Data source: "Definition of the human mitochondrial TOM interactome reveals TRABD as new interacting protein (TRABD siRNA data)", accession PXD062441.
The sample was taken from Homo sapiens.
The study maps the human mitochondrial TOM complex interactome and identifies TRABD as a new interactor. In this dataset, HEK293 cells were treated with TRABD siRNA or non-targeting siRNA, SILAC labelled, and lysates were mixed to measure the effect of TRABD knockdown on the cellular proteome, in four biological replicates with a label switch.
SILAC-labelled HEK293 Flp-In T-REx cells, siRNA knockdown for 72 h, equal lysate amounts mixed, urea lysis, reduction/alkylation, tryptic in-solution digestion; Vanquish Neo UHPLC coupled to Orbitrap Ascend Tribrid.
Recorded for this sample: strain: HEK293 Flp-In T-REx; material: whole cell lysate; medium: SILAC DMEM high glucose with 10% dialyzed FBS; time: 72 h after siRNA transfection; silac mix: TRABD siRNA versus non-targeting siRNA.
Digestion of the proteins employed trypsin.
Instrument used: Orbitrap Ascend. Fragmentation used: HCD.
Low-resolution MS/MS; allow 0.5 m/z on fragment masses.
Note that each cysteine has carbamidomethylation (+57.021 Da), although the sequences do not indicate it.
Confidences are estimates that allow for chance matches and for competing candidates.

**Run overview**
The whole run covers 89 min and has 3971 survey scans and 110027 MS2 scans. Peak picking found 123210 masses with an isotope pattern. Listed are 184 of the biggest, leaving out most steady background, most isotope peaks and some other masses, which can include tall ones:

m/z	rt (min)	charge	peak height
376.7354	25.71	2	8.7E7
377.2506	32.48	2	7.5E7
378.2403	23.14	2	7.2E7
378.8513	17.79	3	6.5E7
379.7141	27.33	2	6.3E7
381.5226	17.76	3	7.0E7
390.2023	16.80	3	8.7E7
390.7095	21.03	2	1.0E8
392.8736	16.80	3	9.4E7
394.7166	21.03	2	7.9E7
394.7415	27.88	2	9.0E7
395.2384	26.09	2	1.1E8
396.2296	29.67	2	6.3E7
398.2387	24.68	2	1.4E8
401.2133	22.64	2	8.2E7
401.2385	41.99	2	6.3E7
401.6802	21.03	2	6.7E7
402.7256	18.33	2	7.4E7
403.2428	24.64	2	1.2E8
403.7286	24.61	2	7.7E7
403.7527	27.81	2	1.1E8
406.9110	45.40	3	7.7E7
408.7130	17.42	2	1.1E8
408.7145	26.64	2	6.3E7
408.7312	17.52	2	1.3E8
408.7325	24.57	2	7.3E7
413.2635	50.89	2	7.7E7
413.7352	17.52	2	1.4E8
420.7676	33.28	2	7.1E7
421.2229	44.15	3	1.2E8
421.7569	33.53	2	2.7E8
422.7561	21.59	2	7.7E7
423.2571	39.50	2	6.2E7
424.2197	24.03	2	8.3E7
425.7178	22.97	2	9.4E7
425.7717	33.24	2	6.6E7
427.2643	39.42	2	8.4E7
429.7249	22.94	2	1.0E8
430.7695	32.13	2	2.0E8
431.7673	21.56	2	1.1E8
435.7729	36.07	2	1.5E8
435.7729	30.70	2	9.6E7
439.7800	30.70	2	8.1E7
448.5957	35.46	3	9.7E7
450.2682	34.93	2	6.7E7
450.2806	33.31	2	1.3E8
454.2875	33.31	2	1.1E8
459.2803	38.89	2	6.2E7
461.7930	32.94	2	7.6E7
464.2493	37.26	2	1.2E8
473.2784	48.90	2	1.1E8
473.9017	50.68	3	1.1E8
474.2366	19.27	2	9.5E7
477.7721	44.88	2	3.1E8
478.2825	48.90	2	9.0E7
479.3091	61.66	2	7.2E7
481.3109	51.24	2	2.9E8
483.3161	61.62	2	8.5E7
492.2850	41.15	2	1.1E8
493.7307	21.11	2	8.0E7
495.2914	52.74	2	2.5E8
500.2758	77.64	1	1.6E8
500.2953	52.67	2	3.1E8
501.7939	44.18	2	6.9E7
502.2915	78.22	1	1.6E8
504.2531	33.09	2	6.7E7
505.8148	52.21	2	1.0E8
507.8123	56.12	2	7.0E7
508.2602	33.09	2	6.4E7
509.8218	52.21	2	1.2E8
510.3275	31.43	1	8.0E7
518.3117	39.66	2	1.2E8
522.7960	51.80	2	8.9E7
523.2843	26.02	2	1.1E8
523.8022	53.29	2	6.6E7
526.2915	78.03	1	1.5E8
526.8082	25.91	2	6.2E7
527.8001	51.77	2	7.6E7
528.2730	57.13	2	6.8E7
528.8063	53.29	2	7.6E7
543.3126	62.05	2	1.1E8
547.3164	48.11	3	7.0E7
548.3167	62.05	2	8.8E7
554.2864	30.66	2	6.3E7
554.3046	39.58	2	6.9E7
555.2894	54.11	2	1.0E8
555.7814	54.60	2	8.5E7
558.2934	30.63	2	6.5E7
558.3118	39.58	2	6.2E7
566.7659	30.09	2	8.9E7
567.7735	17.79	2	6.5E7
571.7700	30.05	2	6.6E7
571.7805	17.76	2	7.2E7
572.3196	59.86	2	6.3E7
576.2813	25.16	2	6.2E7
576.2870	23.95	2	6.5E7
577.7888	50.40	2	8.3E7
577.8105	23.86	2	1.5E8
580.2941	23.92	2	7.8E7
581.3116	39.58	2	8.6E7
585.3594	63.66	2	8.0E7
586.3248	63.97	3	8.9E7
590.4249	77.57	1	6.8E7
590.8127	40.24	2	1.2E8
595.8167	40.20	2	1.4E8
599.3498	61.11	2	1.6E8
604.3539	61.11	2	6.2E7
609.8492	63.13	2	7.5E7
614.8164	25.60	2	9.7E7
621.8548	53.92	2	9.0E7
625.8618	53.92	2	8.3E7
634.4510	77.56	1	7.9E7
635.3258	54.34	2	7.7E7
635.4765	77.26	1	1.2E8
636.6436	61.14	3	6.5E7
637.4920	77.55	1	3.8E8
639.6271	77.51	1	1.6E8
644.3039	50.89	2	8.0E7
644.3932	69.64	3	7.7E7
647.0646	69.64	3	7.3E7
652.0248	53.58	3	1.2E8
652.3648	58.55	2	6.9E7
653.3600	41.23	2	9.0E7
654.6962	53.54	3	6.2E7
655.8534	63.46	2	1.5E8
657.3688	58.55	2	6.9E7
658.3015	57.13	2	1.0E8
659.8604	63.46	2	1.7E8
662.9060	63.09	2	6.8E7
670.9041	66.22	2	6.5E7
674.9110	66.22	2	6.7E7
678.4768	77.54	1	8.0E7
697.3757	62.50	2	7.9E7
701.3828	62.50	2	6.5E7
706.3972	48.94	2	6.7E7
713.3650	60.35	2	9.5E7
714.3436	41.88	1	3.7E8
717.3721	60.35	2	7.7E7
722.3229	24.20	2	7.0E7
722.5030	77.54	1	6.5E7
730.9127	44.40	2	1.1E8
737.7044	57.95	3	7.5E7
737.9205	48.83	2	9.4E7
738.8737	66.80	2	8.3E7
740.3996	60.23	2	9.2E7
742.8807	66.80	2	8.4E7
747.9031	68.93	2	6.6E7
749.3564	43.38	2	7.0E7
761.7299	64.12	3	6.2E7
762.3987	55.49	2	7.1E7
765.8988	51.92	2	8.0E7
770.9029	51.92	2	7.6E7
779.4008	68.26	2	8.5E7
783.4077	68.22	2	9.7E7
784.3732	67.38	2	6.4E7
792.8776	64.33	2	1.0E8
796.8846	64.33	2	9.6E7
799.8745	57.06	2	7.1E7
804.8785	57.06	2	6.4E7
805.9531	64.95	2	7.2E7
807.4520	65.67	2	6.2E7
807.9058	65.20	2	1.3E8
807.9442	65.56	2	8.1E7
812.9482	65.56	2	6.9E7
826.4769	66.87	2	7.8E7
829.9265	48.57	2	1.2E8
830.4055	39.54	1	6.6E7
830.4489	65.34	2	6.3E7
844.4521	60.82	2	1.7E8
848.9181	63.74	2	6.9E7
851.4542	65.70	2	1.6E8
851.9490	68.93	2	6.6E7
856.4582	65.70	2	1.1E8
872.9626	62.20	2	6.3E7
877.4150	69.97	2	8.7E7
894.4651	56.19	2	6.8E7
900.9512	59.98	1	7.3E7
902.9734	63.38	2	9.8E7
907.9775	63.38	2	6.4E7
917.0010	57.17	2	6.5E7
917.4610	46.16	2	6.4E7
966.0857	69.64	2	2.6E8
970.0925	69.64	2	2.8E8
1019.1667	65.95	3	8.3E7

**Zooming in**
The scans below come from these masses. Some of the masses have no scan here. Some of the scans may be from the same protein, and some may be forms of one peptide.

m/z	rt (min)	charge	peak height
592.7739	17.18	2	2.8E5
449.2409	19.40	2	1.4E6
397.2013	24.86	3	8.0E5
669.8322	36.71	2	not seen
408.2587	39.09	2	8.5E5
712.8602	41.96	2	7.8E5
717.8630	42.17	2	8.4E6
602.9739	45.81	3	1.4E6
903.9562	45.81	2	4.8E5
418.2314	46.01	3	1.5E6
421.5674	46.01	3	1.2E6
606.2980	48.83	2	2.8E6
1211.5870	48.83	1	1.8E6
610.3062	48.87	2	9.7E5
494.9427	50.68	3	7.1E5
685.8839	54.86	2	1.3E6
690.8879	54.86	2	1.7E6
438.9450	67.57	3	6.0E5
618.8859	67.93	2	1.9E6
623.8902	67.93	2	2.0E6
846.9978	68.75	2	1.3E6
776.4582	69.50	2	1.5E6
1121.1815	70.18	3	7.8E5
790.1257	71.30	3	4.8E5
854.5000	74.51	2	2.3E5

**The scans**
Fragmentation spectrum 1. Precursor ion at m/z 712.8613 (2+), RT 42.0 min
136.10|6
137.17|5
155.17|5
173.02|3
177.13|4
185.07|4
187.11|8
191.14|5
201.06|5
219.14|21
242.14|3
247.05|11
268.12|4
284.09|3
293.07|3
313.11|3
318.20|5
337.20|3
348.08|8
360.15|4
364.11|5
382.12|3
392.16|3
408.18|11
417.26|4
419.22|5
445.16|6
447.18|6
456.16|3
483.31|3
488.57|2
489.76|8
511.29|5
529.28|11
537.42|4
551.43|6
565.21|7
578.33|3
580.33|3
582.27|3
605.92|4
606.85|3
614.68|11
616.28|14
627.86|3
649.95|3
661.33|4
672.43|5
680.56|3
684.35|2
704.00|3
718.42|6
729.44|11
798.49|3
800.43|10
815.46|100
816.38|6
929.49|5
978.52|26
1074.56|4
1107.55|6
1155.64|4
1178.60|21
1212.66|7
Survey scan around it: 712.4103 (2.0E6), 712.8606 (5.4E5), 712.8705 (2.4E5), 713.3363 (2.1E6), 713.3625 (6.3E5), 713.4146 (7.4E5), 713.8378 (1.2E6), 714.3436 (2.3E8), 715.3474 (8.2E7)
ID: VFAEYPGSSAQLR
ID confidence: 99%
Fragment annotation:
  815.46 y8
  978.52 y9
  219.14 a2
  1178.60 y11
  408.18 y8(2+)
  247.05 b2
  489.76 y9(2+)
  1107.55 y10
  447.18 b4
  816.38 y8 M+1
  718.42 y7
  136.10 Y immonium
  318.20 b3
  419.22 a4
  661.33 y6
  582.27 a5
  798.49 y8-NH3
  704.00 prec-H2O(2+)

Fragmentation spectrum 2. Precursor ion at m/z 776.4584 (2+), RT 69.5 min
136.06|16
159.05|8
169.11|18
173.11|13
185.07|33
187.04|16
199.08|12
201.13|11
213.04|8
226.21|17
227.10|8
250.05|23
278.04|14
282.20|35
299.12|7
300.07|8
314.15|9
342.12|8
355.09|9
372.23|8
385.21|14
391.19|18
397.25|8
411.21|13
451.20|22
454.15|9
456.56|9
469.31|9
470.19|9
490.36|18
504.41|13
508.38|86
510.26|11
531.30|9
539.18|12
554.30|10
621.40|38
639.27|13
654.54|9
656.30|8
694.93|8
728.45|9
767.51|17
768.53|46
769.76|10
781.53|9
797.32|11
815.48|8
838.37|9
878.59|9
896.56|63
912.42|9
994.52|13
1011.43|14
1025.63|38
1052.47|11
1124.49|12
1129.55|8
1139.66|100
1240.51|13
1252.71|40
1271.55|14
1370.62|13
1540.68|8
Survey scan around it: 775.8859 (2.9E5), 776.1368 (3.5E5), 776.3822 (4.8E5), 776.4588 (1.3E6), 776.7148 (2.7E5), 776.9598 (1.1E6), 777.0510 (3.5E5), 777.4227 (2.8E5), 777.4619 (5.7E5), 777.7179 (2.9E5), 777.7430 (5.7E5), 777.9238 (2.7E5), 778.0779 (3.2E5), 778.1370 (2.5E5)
ID: VSLLNEQFLPLIR[+10.0083]
ID confidence: 99%
Fragment annotation:
  1139.66 y9
  508.38 y4
  896.56 y7
  768.53 y6
  1252.71 y10
  1025.63 y8
  621.40 y5
  282.20 b3-H2O
  185.07 y1
  169.11 b2-H2O
  490.36 y4-H2O
  767.51 prec-H2O(2+)
  187.04 b2
  385.21 a4 or y6(2+)
  639.27 b6-NH3
  411.21 y3
  504.41 y8-H2O(2+)
  510.26 b5-NH3
  878.59 y7-H2O
  159.05 a2
  656.30 b6
  300.07 b3

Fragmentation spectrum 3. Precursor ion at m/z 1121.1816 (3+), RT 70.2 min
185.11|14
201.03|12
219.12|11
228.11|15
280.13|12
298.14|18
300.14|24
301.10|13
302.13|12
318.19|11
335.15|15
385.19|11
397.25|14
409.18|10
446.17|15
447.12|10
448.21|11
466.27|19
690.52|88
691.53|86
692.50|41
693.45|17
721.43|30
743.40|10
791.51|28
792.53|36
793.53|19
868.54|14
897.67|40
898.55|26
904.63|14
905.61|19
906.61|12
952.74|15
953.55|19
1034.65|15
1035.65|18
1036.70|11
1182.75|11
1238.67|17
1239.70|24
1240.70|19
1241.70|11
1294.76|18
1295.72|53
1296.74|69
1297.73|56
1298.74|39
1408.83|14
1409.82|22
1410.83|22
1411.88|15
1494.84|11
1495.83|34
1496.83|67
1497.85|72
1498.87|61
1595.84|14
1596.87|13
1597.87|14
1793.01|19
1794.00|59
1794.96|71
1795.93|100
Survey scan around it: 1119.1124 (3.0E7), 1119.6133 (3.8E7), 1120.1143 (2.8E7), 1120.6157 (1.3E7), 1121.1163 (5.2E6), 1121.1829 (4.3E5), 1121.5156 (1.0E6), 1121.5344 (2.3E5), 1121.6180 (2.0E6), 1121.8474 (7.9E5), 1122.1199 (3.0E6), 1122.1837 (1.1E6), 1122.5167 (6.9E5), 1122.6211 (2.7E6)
ID: IGFPETTEEELEEIASENSDCIFPSAPDVK[+8.0142]
ID confidence: 90%
Fragment annotation:
  1496.83 b27(2+)
  721.43 y7
  300.14 b3-H2O
  1409.82 y25(2+)
  466.27 y4
  1238.67 b22-H2O(2+) or y11-H2O
  952.74 b17(2+)
  397.25 b4-H2O
  868.54 y8
  185.11 y3(2+)
  448.21 y4-H2O
  318.19 b3

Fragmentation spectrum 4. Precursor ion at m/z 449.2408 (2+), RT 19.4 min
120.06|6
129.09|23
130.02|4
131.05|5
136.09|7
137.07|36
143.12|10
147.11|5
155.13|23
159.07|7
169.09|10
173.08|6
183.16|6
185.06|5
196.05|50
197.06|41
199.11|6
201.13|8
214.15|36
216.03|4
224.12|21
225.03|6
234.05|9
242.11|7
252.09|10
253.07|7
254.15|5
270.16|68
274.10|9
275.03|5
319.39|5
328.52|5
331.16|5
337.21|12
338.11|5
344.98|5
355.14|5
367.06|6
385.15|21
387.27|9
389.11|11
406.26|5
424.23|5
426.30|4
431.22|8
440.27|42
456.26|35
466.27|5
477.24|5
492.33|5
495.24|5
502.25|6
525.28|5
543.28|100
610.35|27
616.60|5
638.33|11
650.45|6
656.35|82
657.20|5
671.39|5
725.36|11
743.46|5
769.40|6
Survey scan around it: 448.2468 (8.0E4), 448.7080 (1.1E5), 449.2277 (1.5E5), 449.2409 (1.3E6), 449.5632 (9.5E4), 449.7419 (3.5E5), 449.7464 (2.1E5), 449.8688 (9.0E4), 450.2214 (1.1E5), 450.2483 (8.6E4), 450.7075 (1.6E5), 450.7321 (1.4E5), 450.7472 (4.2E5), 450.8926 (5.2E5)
ID: QILSADDK[+8.0142]
ID confidence: 99%
Fragment annotation:
  543.28 y5
  656.35 y6
  270.16 y2
  440.27 prec-H2O(2+)
  137.07 y1-H2O
  214.15 a2
  456.26 y4
  610.35 b6-H2O
  155.13 y1
  224.12 b2-H2O
  385.15 y3
  337.21 b3-H2O
  725.36 b7-H2O
  638.33 y6-H2O
  252.09 y2-H2O
  242.11 b2
  769.40 y7
  743.46 b7
  525.28 y5-H2O
  657.20 y6 M+1
  424.23 b4-H2O
  495.24 b5-H2O

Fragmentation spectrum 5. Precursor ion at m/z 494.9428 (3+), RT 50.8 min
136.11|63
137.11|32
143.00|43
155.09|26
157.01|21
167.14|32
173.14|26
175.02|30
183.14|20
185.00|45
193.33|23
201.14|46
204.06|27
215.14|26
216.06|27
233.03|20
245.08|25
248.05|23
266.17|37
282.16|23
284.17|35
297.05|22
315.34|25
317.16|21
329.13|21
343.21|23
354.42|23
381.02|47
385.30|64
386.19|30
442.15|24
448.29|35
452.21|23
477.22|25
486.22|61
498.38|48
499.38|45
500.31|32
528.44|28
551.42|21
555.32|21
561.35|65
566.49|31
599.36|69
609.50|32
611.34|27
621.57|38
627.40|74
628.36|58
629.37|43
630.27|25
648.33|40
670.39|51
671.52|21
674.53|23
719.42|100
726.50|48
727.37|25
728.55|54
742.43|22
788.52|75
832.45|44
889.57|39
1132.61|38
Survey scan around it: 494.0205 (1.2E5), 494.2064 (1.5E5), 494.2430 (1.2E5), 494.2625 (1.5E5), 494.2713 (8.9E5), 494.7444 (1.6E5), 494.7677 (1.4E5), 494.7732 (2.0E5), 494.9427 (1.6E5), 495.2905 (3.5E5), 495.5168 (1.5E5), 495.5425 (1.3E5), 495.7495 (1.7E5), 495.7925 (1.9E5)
ID: ITK[+8.0142]PFFAAISDEK[+8.0142]
ID confidence: 99%
Fragment annotation:
  599.36 y5
  486.22 y4
  670.39 y6
  1132.61 y10
  448.29 b4
  284.17 y2
  215.14 b2
  155.09 y1
  742.43 b6
  671.52 y6 M+1

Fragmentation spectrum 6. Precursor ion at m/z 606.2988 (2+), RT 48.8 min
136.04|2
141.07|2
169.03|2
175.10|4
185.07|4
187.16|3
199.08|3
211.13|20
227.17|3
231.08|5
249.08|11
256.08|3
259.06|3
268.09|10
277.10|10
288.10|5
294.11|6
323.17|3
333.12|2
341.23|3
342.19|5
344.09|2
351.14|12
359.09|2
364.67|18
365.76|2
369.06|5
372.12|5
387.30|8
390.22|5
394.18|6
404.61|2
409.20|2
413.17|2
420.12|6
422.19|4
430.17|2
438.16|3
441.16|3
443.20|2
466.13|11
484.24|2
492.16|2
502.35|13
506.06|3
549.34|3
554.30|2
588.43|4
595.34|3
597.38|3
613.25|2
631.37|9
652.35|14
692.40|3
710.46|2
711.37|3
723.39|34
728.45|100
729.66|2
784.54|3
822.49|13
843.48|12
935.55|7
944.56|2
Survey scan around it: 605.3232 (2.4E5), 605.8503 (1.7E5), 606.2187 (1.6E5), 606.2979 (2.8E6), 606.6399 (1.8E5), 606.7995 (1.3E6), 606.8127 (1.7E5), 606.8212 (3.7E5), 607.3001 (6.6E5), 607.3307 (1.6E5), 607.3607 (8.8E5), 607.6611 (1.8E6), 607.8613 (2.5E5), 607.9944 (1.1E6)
ID: EFLVAGGEDFK
ID confidence: 99%
Fragment annotation:
  723.39 y7
  652.35 y6
  822.49 y8
  249.08 a2
  277.10 b2
  935.55 y9
  390.22 b3
  595.34 y5
  597.38 prec-H2O(2+)
  259.06 b2-H2O
  409.20 y3

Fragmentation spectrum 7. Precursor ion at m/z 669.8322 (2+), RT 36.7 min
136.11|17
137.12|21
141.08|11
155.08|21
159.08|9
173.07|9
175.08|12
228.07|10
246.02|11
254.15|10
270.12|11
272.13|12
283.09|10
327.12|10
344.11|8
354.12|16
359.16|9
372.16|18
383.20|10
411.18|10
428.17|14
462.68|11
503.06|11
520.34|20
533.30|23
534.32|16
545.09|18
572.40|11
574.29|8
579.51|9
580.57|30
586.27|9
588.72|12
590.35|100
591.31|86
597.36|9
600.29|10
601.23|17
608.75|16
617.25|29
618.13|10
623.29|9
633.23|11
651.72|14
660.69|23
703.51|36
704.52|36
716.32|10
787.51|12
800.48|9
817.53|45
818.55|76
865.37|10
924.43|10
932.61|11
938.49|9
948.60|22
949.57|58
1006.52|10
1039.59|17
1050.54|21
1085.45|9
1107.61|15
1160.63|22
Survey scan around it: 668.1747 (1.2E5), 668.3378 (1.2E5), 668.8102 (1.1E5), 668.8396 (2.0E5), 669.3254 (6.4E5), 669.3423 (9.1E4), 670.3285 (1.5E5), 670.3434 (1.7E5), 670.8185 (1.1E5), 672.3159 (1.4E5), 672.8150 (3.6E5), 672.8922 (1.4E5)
ID: LWDHATMTEVK[+8.0142]
ID confidence: 99%
Fragment annotation:
  660.69 prec-H2O(2+)
  155.08 y1
  137.12 y1-H2O
  520.34 y9(2+)
  1039.59 y9
  272.13 a2
  787.51 y7
  254.15 y2
  924.43 y8
  383.20 y3
  716.32 y6
  1085.45 b9
  159.08 W immonium
  623.29 b5
  938.49 b8-H2O
  597.36 y5-H2O

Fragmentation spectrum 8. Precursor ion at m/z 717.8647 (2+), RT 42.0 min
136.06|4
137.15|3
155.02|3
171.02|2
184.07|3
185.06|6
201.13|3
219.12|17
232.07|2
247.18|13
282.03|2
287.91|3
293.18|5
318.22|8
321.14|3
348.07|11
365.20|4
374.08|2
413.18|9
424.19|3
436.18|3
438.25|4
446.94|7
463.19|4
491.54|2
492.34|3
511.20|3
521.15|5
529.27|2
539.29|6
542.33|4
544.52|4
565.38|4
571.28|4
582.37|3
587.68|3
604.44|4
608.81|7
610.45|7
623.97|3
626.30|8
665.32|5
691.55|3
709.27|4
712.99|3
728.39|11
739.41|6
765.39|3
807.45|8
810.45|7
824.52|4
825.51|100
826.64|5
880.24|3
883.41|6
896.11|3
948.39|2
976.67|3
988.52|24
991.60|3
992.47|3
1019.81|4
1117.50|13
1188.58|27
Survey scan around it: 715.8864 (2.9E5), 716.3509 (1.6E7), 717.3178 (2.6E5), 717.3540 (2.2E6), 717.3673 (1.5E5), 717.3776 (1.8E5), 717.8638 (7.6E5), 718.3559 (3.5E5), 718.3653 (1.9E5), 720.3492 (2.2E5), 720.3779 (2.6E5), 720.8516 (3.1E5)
Against scan 1, the neutral mass is about 10.01 Da heavier. The peaks in common include scan 1's b2 and b3. Moved by the same mass, divided by the ion's charge: scan 1's y7 to 728.39, y8 to 825.51, y8(2+) to 413.18, y9 to 988.52, y10 to 1117.50.
ID: VFAEYPGSSAQLR[+10.0083]
ID confidence: 99%
Fragment annotation:
  825.51 y8
  1188.58 y11
  988.52 y9
  219.12 a2
  247.18 b2
  1117.50 y10
  728.39 y7
  413.18 y8(2+)
  807.45 y8-H2O
  318.22 b3
  185.06 y1
  826.64 y8 M+1
  136.06 Y immonium
  582.37 a5

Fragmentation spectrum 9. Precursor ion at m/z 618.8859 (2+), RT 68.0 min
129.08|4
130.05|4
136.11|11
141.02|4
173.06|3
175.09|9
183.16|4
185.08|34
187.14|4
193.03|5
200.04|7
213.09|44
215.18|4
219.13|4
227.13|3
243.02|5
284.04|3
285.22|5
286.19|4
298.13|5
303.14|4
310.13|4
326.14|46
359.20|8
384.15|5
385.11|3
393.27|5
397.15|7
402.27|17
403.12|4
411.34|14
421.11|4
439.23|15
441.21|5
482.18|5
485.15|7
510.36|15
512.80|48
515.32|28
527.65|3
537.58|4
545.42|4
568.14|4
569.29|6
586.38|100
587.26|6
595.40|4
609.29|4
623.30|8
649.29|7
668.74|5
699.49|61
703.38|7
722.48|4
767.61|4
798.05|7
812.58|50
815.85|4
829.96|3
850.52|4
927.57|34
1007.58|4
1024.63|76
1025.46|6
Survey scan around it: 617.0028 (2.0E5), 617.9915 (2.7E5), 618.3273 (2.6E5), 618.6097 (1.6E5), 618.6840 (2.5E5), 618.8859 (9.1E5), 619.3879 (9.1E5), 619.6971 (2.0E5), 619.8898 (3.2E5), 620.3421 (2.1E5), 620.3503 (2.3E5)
ID: LVPDLLAIVQR
ID confidence: 99%
Fragment annotation:
  586.38 y5
  1024.63 y9
  699.49 y6
  812.58 y7
  512.80 y9(2+)
  213.09 b2
  185.08 a2
  927.57 y8
  515.32 y4
  402.27 y3
  510.36 a5
  175.09 y1
  1025.46 y9 M+1
  587.26 y5 M+1
  285.22 y2-H2O
  403.12 y3 M+1
  722.48 b7
  1007.58 y9-NH3
  303.14 y2
  310.13 b3

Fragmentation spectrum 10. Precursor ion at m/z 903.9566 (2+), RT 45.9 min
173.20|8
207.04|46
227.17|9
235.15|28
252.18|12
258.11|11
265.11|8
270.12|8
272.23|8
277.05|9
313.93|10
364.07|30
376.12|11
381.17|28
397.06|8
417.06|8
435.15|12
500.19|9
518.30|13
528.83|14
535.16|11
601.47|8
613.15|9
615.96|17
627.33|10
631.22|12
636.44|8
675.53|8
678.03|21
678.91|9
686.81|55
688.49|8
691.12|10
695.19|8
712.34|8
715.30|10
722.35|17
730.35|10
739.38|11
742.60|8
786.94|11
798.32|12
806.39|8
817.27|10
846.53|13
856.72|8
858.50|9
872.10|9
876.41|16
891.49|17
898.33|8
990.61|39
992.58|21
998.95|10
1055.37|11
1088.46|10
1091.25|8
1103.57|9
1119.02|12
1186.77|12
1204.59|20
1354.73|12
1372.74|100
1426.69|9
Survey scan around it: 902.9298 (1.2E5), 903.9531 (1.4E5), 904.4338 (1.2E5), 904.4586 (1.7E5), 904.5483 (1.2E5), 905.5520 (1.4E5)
ID: SFEAPATINSASLHPEK[+8.0142]
ID confidence: 99%
Fragment annotation:
  1372.74 y13
  686.81 y13(2+)
  207.04 a2
  990.61 y9
  364.07 b3
  235.15 b2
  381.17 y3
  1204.59 y11
  722.35 y14(2+)
  876.41 y8
  518.30 y4
  631.22 y5
  1354.73 y13-H2O
  435.15 b4
  786.94 y15(2+)
  817.27 b8
  500.19 y4-H2O
  1103.57 y10
  1426.69 b14
  417.06 b4-H2O

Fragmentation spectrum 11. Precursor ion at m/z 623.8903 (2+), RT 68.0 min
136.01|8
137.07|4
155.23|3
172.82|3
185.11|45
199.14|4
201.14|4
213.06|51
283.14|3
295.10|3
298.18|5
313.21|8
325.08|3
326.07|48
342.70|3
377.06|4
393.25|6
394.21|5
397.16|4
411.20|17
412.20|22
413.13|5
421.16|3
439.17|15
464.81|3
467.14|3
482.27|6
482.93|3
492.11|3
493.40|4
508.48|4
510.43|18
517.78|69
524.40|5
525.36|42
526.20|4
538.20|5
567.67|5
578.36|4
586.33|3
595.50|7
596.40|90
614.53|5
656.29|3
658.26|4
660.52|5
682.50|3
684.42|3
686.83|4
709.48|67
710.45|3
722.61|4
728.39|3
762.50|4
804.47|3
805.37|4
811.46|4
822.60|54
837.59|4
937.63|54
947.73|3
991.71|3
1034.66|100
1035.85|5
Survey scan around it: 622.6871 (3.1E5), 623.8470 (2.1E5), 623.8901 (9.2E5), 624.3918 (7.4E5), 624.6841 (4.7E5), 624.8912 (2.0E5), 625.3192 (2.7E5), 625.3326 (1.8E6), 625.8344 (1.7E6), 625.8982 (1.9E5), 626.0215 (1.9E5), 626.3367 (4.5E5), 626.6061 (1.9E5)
Relative to scan 9, the neutral mass is about 10.01 Da heavier. Recurring here: that scan's b2 and b7. Shifted by that mass: scan 9's y1 to 185.11, y2 to 313.21, y3 to 412.20, y4 to 525.36, y5 to 596.40.
ID: LVPDLLAIVQR[+10.0083]
ID confidence: 99%
Fragment annotation:
  1034.66 y9
  596.40 y5
  517.78 y9(2+)
  709.48 y6
  822.60 y7
  937.63 y8
  213.06 b2
  185.11 y1
  525.36 y4
  412.20 y3
  510.43 a5
  313.21 y2
  413.13 y3 M+1
  1035.85 y9 M+1
  722.61 b7
  526.20 y4 M+1
  578.36 y5-H2O
  710.45 y6 M+1

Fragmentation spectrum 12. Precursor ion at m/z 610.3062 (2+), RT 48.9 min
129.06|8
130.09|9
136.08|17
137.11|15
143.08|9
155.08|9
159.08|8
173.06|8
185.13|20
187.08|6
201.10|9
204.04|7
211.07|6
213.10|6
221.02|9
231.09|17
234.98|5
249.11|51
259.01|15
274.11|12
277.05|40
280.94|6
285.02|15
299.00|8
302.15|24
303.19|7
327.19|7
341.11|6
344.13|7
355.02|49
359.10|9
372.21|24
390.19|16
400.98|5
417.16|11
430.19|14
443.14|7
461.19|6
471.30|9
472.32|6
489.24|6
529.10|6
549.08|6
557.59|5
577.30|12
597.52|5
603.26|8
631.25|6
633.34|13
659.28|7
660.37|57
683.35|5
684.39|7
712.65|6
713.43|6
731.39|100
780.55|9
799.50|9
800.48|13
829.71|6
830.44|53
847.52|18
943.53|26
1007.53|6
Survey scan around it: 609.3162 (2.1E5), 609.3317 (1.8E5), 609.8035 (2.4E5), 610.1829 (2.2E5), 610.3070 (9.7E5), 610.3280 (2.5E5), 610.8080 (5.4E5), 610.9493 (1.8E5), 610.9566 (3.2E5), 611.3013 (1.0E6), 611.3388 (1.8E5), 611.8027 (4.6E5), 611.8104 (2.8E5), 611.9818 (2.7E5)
Relative to scan 6, the neutral mass is about 8.01 Da heavier. The peaks in common include scan 6's b2 and b3. Moved by the same mass: scan 6's y3 to 417.16, y5 to 603.26, y6 to 660.37, y7 to 731.39, y8 to 830.44.
ID: EFLVAGGEDFK[+8.0142]
ID confidence: 99%
Fragment annotation:
  731.39 y7
  660.37 y6
  830.44 y8
  249.11 a2
  277.05 b2
  943.53 y9
  302.15 y2 or y5(2+)
  372.21 b3-H2O
  390.19 b3
  417.16 y3
  471.30 b4-H2O
  155.08 y1
  603.26 y5
  713.43 y7-H2O
  461.19 a4
  489.24 b4

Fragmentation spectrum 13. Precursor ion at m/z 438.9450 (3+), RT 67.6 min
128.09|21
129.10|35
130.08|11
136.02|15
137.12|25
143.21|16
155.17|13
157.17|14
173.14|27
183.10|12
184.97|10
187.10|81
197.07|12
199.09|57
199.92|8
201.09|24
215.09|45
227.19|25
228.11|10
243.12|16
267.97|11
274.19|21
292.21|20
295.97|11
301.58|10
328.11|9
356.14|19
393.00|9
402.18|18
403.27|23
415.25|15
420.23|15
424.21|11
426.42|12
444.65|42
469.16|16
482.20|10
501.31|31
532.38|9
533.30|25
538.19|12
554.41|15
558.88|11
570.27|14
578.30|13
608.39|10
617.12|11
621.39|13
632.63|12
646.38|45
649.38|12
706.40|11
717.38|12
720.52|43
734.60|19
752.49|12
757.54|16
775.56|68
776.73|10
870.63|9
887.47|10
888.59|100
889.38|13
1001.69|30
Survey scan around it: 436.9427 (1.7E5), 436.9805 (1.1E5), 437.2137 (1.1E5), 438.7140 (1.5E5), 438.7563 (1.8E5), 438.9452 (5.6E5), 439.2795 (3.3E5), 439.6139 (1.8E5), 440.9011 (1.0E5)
ID: VTLILELLQHK[+8.0142]
ID confidence: 99%
Fragment annotation:
  888.59 y7
  775.56 y6
  646.38 y5
  444.65 y7(2+)
  501.31 y8(2+)
  1001.69 y8
  173.14 a2
  137.12 y1-H2O
  533.30 y4
  201.09 b2
  403.27 y3-NH3
  274.19 y2-H2O
  292.21 y2
  420.23 y3
  155.17 y1
  183.10 b2-H2O
  608.39 y10(2+)
  776.73 y6 M+1

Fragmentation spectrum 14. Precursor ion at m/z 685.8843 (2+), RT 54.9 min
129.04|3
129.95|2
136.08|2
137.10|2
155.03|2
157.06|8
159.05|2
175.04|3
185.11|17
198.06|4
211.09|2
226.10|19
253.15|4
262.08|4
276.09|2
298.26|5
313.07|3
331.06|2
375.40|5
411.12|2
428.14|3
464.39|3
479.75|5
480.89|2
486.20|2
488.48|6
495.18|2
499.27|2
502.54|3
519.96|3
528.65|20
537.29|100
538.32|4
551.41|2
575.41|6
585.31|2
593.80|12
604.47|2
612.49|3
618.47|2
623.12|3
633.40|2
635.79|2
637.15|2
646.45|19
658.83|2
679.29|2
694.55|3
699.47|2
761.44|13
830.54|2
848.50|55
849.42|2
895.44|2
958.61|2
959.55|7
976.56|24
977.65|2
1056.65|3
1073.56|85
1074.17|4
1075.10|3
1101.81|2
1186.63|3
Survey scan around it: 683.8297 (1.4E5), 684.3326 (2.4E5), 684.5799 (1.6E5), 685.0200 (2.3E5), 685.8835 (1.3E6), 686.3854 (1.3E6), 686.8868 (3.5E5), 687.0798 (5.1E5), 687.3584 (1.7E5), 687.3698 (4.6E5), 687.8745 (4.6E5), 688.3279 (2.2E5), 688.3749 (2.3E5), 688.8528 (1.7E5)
ID: LALPQSDASLLSR
ID confidence: 99%
Fragment annotation:
  537.29 y10(2+)
  1073.56 y10
  848.50 y8
  976.56 y9
  646.45 y6
  185.11 b2
  761.44 y7
  593.80 y11(2+)
  157.06 y1-H2O or a2
  959.55 y9-NH3
  488.48 y4
  575.41 y5
  298.26 b3
  375.40 y3
  262.08 y2
  1186.63 y11
  1056.65 y10-NH3
  175.04 y1
  830.54 y8-H2O
  977.65 y9 M+1
  849.42 y8 M+1

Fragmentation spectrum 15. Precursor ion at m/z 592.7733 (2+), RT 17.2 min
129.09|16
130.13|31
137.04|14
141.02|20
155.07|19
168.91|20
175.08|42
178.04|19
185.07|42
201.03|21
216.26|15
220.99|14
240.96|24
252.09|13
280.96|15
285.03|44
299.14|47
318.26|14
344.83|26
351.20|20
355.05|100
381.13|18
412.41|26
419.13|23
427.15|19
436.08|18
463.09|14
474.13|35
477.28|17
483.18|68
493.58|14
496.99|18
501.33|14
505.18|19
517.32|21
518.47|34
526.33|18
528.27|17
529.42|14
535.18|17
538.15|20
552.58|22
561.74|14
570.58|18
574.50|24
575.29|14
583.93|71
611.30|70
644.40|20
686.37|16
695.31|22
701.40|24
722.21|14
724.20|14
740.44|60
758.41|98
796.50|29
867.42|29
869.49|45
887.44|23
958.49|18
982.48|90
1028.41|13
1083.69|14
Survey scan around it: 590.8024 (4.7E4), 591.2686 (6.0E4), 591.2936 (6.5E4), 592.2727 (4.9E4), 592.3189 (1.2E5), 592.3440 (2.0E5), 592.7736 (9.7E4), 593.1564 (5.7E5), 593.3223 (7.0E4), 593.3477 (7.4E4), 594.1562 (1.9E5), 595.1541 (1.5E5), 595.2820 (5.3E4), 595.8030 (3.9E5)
ID: EGEEEQAINR[+10.0083]
ID confidence: 99%
Fragment annotation:
  982.48 b9-H2O
  583.93 prec-H2O(2+)
  611.30 y5
  483.18 y4
  740.44 y6
  299.14 y2
  869.49 y7
  185.07 y1
  412.41 y3
  427.15 b4-H2O
  528.27 y9(2+)

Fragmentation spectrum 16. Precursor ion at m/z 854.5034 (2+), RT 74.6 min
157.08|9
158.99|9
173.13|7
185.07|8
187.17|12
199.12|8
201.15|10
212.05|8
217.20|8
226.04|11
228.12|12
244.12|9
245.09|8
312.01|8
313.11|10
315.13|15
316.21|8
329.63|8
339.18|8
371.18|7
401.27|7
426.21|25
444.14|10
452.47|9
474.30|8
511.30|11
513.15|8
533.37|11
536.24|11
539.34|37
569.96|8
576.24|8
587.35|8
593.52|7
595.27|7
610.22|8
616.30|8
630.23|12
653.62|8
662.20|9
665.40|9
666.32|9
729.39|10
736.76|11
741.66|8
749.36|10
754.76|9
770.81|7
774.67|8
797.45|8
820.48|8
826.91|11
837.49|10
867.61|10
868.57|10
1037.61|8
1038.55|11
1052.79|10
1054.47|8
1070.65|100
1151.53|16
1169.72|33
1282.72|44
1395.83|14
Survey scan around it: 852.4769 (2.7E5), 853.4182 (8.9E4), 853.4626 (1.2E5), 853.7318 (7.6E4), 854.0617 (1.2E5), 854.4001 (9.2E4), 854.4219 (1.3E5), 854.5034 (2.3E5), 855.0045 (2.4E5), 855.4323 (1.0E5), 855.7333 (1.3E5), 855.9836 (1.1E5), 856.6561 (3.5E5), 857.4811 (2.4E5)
ID: SPQILVPTLFNLLSR[+10.0083]
ID confidence: 80%
Fragment annotation:
  1070.65 y9
  1282.72 y11
  539.34 b5
  1169.72 y10
  426.21 b4
  1395.83 y12
  511.30 a5
  313.11 b3
  157.08 a2
  185.07 y1 or b2
  610.22 a6
  576.24 y10-H2O(2+)
  595.27 y5-NH3

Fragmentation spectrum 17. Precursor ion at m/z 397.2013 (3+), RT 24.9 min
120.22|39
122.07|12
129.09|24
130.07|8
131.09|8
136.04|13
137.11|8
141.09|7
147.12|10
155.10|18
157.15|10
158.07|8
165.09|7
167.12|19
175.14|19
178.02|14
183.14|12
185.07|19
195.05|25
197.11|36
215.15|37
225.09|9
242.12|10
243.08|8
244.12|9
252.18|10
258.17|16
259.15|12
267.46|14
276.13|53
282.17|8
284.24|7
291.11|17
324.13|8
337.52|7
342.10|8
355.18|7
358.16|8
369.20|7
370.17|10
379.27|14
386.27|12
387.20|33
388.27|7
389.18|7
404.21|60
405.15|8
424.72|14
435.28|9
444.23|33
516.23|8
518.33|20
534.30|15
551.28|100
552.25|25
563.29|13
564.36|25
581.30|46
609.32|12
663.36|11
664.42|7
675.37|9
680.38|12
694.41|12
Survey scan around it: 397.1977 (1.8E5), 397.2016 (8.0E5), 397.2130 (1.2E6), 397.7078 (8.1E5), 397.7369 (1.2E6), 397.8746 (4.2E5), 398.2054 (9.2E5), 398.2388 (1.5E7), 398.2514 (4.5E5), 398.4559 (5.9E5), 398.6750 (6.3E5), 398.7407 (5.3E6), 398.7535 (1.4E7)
ID: GHFGPIHCVR[+10.0083]
ID confidence: 99%
Fragment annotation:
  581.30 y4
  120.22 F immonium
  444.23 y3
  195.05 b2
  185.07 y1
  167.12 a2 or y1-H2O
  424.72 y7(2+)
  563.29 y4-H2O
  609.32 b6
  694.41 y5
  342.10 b3
  324.13 b3-H2O
  284.24 y2

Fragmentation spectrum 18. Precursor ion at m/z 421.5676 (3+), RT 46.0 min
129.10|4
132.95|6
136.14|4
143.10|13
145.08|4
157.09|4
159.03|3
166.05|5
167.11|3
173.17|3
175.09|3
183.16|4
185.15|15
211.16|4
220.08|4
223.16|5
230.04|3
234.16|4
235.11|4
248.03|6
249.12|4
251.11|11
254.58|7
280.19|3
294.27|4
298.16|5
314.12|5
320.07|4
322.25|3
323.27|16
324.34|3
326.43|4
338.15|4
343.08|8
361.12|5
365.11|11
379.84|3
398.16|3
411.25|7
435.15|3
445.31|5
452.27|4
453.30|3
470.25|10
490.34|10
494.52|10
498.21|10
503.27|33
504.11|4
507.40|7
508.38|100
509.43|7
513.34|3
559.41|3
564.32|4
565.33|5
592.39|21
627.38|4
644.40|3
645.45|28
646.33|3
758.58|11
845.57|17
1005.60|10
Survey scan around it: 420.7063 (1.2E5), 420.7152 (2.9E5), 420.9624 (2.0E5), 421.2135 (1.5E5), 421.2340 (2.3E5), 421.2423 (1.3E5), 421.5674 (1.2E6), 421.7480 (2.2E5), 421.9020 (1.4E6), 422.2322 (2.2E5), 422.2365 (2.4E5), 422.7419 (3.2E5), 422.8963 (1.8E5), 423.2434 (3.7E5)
ID: SGICSLHPLLR[+10.0083]
ID confidence: 99%
Fragment annotation:
  508.38 y4
  503.27 y8(2+)
  645.45 y5
  845.57 y7
  323.27 y5(2+)
  185.15 y1
  758.58 y6
  494.52 y8-H2O(2+)
  490.34 y4-H2O
  1005.60 y8
  509.43 y4 M+1
  411.25 y3
  298.16 y2
  145.08 b2
  646.33 y5 M+1
  280.19 y2-H2O
  379.84 y6(2+)

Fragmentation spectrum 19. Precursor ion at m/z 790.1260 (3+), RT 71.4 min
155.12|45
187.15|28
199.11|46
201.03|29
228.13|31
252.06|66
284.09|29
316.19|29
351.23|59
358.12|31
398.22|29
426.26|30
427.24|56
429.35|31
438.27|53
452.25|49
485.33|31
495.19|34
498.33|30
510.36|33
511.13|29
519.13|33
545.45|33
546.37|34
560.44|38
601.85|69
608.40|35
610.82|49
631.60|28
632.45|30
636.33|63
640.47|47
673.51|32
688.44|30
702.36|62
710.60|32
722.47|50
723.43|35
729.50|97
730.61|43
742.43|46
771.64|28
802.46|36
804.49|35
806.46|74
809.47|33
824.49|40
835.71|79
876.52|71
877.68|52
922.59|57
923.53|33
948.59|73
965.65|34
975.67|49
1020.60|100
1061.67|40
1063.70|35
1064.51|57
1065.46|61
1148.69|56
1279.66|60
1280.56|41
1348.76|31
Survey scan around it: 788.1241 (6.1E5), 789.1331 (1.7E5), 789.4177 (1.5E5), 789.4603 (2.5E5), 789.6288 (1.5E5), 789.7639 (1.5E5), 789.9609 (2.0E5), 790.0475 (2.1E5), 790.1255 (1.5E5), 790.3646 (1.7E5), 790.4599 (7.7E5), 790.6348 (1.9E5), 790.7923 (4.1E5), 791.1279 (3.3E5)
ID: HQLASISSPVVTSLLINLGSPVK[+8.0142]
ID confidence: 99%
Fragment annotation:
  1020.60 b10
  948.59 y9
  351.23 y3 or a3
  1148.69 y11
  438.27 y4
  722.47 y7
  610.82 b12(2+)
  155.12 y1
  1061.67 y10
  560.44 b11(2+)
  608.40 y6
  495.19 y5
  1348.76 y13
  632.45 b6-H2O

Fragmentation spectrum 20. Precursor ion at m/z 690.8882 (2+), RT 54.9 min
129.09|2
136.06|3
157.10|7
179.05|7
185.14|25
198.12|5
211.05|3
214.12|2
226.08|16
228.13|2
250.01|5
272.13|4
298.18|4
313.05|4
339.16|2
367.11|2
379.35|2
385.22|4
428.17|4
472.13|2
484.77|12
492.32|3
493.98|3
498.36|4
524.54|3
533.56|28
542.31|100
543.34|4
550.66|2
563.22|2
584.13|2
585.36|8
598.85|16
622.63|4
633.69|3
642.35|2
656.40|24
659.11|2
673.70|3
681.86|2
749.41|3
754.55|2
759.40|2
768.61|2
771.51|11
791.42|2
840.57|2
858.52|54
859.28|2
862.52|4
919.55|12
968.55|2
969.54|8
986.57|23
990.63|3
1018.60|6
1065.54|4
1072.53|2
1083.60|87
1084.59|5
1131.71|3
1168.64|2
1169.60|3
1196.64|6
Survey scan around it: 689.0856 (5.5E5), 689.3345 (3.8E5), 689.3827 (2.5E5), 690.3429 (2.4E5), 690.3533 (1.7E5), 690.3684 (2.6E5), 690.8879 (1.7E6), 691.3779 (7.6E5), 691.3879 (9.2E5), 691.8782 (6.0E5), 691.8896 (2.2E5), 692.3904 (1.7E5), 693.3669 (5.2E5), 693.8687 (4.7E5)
Compared with scan 14, the neutral mass is about 10.01 Da heavier. The peaks in common include that scan's b3. Shifted by that mass: scan 14's y2 to 272.13, y3 to 385.22, y4 to 498.36, y5 to 585.36, y6 to 656.40.
ID: LALPQSDASLLSR[+10.0083]
ID confidence: 99%
Fragment annotation:
  542.31 y10(2+)
  1083.60 y10
  858.52 y8
  533.56 y10-H2O(2+)
  185.14 y1 or b2
  656.40 y6
  986.57 y9
  598.85 y11(2+)
  484.77 y9-H2O(2+)
  771.51 y7
  585.36 y5
  969.54 y9-NH3
  157.10 a2
  1084.59 y10 M+1
  1065.54 y10-H2O
  298.18 b3
  498.36 y4
  385.22 y3
  272.13 y2
  1168.64 a12
  681.86 prec-H2O(2+)

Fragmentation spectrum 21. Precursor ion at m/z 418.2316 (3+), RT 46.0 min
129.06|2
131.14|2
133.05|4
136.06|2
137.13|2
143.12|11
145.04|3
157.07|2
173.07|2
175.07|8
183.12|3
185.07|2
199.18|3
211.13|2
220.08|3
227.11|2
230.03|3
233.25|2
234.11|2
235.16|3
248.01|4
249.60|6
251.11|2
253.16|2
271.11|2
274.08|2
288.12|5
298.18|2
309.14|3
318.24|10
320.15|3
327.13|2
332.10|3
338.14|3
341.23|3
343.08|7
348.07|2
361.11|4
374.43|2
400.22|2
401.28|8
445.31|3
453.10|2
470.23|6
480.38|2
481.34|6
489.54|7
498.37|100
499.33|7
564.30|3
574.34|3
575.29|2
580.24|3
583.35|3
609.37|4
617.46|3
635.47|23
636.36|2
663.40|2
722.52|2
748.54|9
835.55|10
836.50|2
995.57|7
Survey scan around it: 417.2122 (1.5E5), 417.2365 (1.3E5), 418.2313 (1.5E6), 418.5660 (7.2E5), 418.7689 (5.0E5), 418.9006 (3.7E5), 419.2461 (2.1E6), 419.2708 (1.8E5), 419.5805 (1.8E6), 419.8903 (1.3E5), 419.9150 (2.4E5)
Against scan 18, this peptide measures about 10.01 Da lighter. The peaks in common include that scan's b2. Moved by the same mass: scan 18's y1 to 175.07, y2 to 288.12, y3 to 401.28, y4 to 498.37, y5 to 635.47.
ID: SGICSLHPLLR
ID confidence: 99%
Fragment annotation:
  498.37 y4
  635.47 y5
  835.55 y7
  318.24 y5(2+)
  748.54 y6
  175.07 y1
  401.28 y3
  499.33 y4 M+1
  995.57 y8
  481.34 y4-NH3
  288.12 y2
  145.04 b2
  583.35 y10(2+)
  480.38 y4-H2O
  253.16 b5(2+)
  836.50 y7 M+1
  636.36 y5 M+1

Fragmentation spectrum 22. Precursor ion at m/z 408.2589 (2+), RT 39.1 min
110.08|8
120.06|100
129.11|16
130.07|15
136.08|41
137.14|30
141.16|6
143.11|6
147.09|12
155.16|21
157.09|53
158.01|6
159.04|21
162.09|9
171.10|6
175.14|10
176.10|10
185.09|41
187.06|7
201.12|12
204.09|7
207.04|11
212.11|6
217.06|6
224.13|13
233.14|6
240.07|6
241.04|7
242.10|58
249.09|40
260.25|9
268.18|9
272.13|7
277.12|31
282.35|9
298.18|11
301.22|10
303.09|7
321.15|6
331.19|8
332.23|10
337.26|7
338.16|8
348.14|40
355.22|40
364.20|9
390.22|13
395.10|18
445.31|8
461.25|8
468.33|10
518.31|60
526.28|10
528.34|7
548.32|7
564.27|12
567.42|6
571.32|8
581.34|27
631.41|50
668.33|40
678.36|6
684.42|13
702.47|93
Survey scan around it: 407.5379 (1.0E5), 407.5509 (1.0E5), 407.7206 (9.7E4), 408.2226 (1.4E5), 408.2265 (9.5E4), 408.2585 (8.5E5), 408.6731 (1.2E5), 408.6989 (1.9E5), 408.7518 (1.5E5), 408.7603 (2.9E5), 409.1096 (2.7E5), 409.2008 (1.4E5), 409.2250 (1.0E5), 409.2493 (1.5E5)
ID: IAIYLSK[+8.0142]
ID confidence: 99%
Fragment annotation:
  702.47 y6
  518.31 y4
  242.10 y2
  157.09 a2
  631.41 y5
  185.09 b2
  136.08 Y immonium
  355.22 y3
  155.16 y1
  224.13 y2-H2O
  684.42 y6-H2O
  298.18 b3
  338.16 y3-NH3
  461.25 b4
  337.26 y3-H2O

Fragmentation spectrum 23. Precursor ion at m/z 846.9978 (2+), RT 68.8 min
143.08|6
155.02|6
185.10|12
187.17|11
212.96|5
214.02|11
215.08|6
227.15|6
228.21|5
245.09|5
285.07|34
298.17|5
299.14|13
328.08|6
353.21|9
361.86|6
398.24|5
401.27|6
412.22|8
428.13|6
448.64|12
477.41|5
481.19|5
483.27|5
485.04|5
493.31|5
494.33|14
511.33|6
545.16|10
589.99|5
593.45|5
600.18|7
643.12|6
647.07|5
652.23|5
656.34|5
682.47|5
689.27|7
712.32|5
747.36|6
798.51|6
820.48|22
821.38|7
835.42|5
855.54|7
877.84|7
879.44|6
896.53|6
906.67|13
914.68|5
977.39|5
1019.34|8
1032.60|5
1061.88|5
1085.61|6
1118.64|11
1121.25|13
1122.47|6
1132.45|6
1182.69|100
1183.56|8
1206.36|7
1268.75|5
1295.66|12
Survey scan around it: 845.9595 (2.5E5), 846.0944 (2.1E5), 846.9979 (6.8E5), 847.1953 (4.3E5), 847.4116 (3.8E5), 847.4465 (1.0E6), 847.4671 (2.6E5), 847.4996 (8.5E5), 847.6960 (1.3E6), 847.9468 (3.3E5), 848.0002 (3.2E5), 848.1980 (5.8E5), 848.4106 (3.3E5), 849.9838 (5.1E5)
ID: VNALLPTETFIPVIR[+10.0083]
ID confidence: 99%
Fragment annotation:
  1182.69 y10
  285.07 b3
  820.48 b8-H2O
  494.33 y4
  185.10 y1
  1295.66 y11
  214.02 b2
  1183.56 y10 M+1
  855.54 y7
  1085.61 y9
  511.33 b5
  298.17 y2
  398.24 b4
  493.31 b5-H2O
  1268.75 a12
  483.27 a5

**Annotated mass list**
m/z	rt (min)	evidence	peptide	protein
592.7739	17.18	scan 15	EGEEEQAINR[+10.0083]	HEATR1
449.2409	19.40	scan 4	QILSADDK[+8.0142]	STRAP
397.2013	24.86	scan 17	GHFGPIHCVR[+10.0083]	STRAP
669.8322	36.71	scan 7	LWDHATMTEVK[+8.0142]	STRAP
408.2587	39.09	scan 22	IAIYLSK[+8.0142]	HEATR1
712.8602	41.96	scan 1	VFAEYPGSSAQLR	HEATR1
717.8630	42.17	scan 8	VFAEYPGSSAQLR[+10.0083]	HEATR1
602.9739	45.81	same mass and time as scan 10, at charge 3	SFEAPATINSASLHPEK[+8.0142]	STRAP
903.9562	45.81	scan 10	SFEAPATINSASLHPEK[+8.0142]	STRAP
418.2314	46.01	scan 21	SGICSLHPLLR	HEATR1
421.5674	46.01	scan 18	SGICSLHPLLR[+10.0083]	HEATR1
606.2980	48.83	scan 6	EFLVAGGEDFK	STRAP
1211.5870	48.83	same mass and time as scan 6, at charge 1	EFLVAGGEDFK	STRAP
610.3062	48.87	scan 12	EFLVAGGEDFK[+8.0142]	STRAP
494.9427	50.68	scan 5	ITK[+8.0142]PFFAAISDEK[+8.0142]	HEATR1
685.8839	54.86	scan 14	LALPQSDASLLSR	HEATR1
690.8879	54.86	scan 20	LALPQSDASLLSR[+10.0083]	HEATR1
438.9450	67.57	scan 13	VTLILELLQHK[+8.0142]	HEATR1
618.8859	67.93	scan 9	LVPDLLAIVQR	HEATR1
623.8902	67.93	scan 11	LVPDLLAIVQR[+10.0083]	HEATR1
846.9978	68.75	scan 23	VNALLPTETFIPVIR[+10.0083]	HEATR1
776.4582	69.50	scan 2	VSLLNEQFLPLIR[+10.0083]	HEATR1
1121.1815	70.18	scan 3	IGFPETTEEELEEIASENSDCIFPSAPDVK[+8.0142]	STRAP
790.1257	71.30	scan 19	HQLASISSPVVTSLLINLGSPVK[+8.0142]	HEATR1
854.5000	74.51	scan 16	SPQILVPTLFNLLSR[+10.0083] (uncertain)	HEATR1, if the peptide is right

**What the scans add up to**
- Scans 1, 2, 5, 8, 9, 11, 13, 14, 15, 18, 19, 20, 21, 22 and 23: 11 peptides of HEAT repeat-containing protein 1 (HEATR1, Q9H583). These scans cover residues 11-23, 202-214, 418-430, 621-638, 910-932, 1110-1122, 1207-1217, 1591-1605, 1644-1654 and 1658-1667 of its 2144 residues. Scan 16 may belong here too.
- Scans 3, 4, 6, 7, 10, 12 and 17: 6 peptides of Serine-threonine kinase receptor-associated protein (STRAP, Q9Y3F4). These scans cover residues 157-164, 168-178, 219-246, 263-272 and 320-349 of its 350 residues.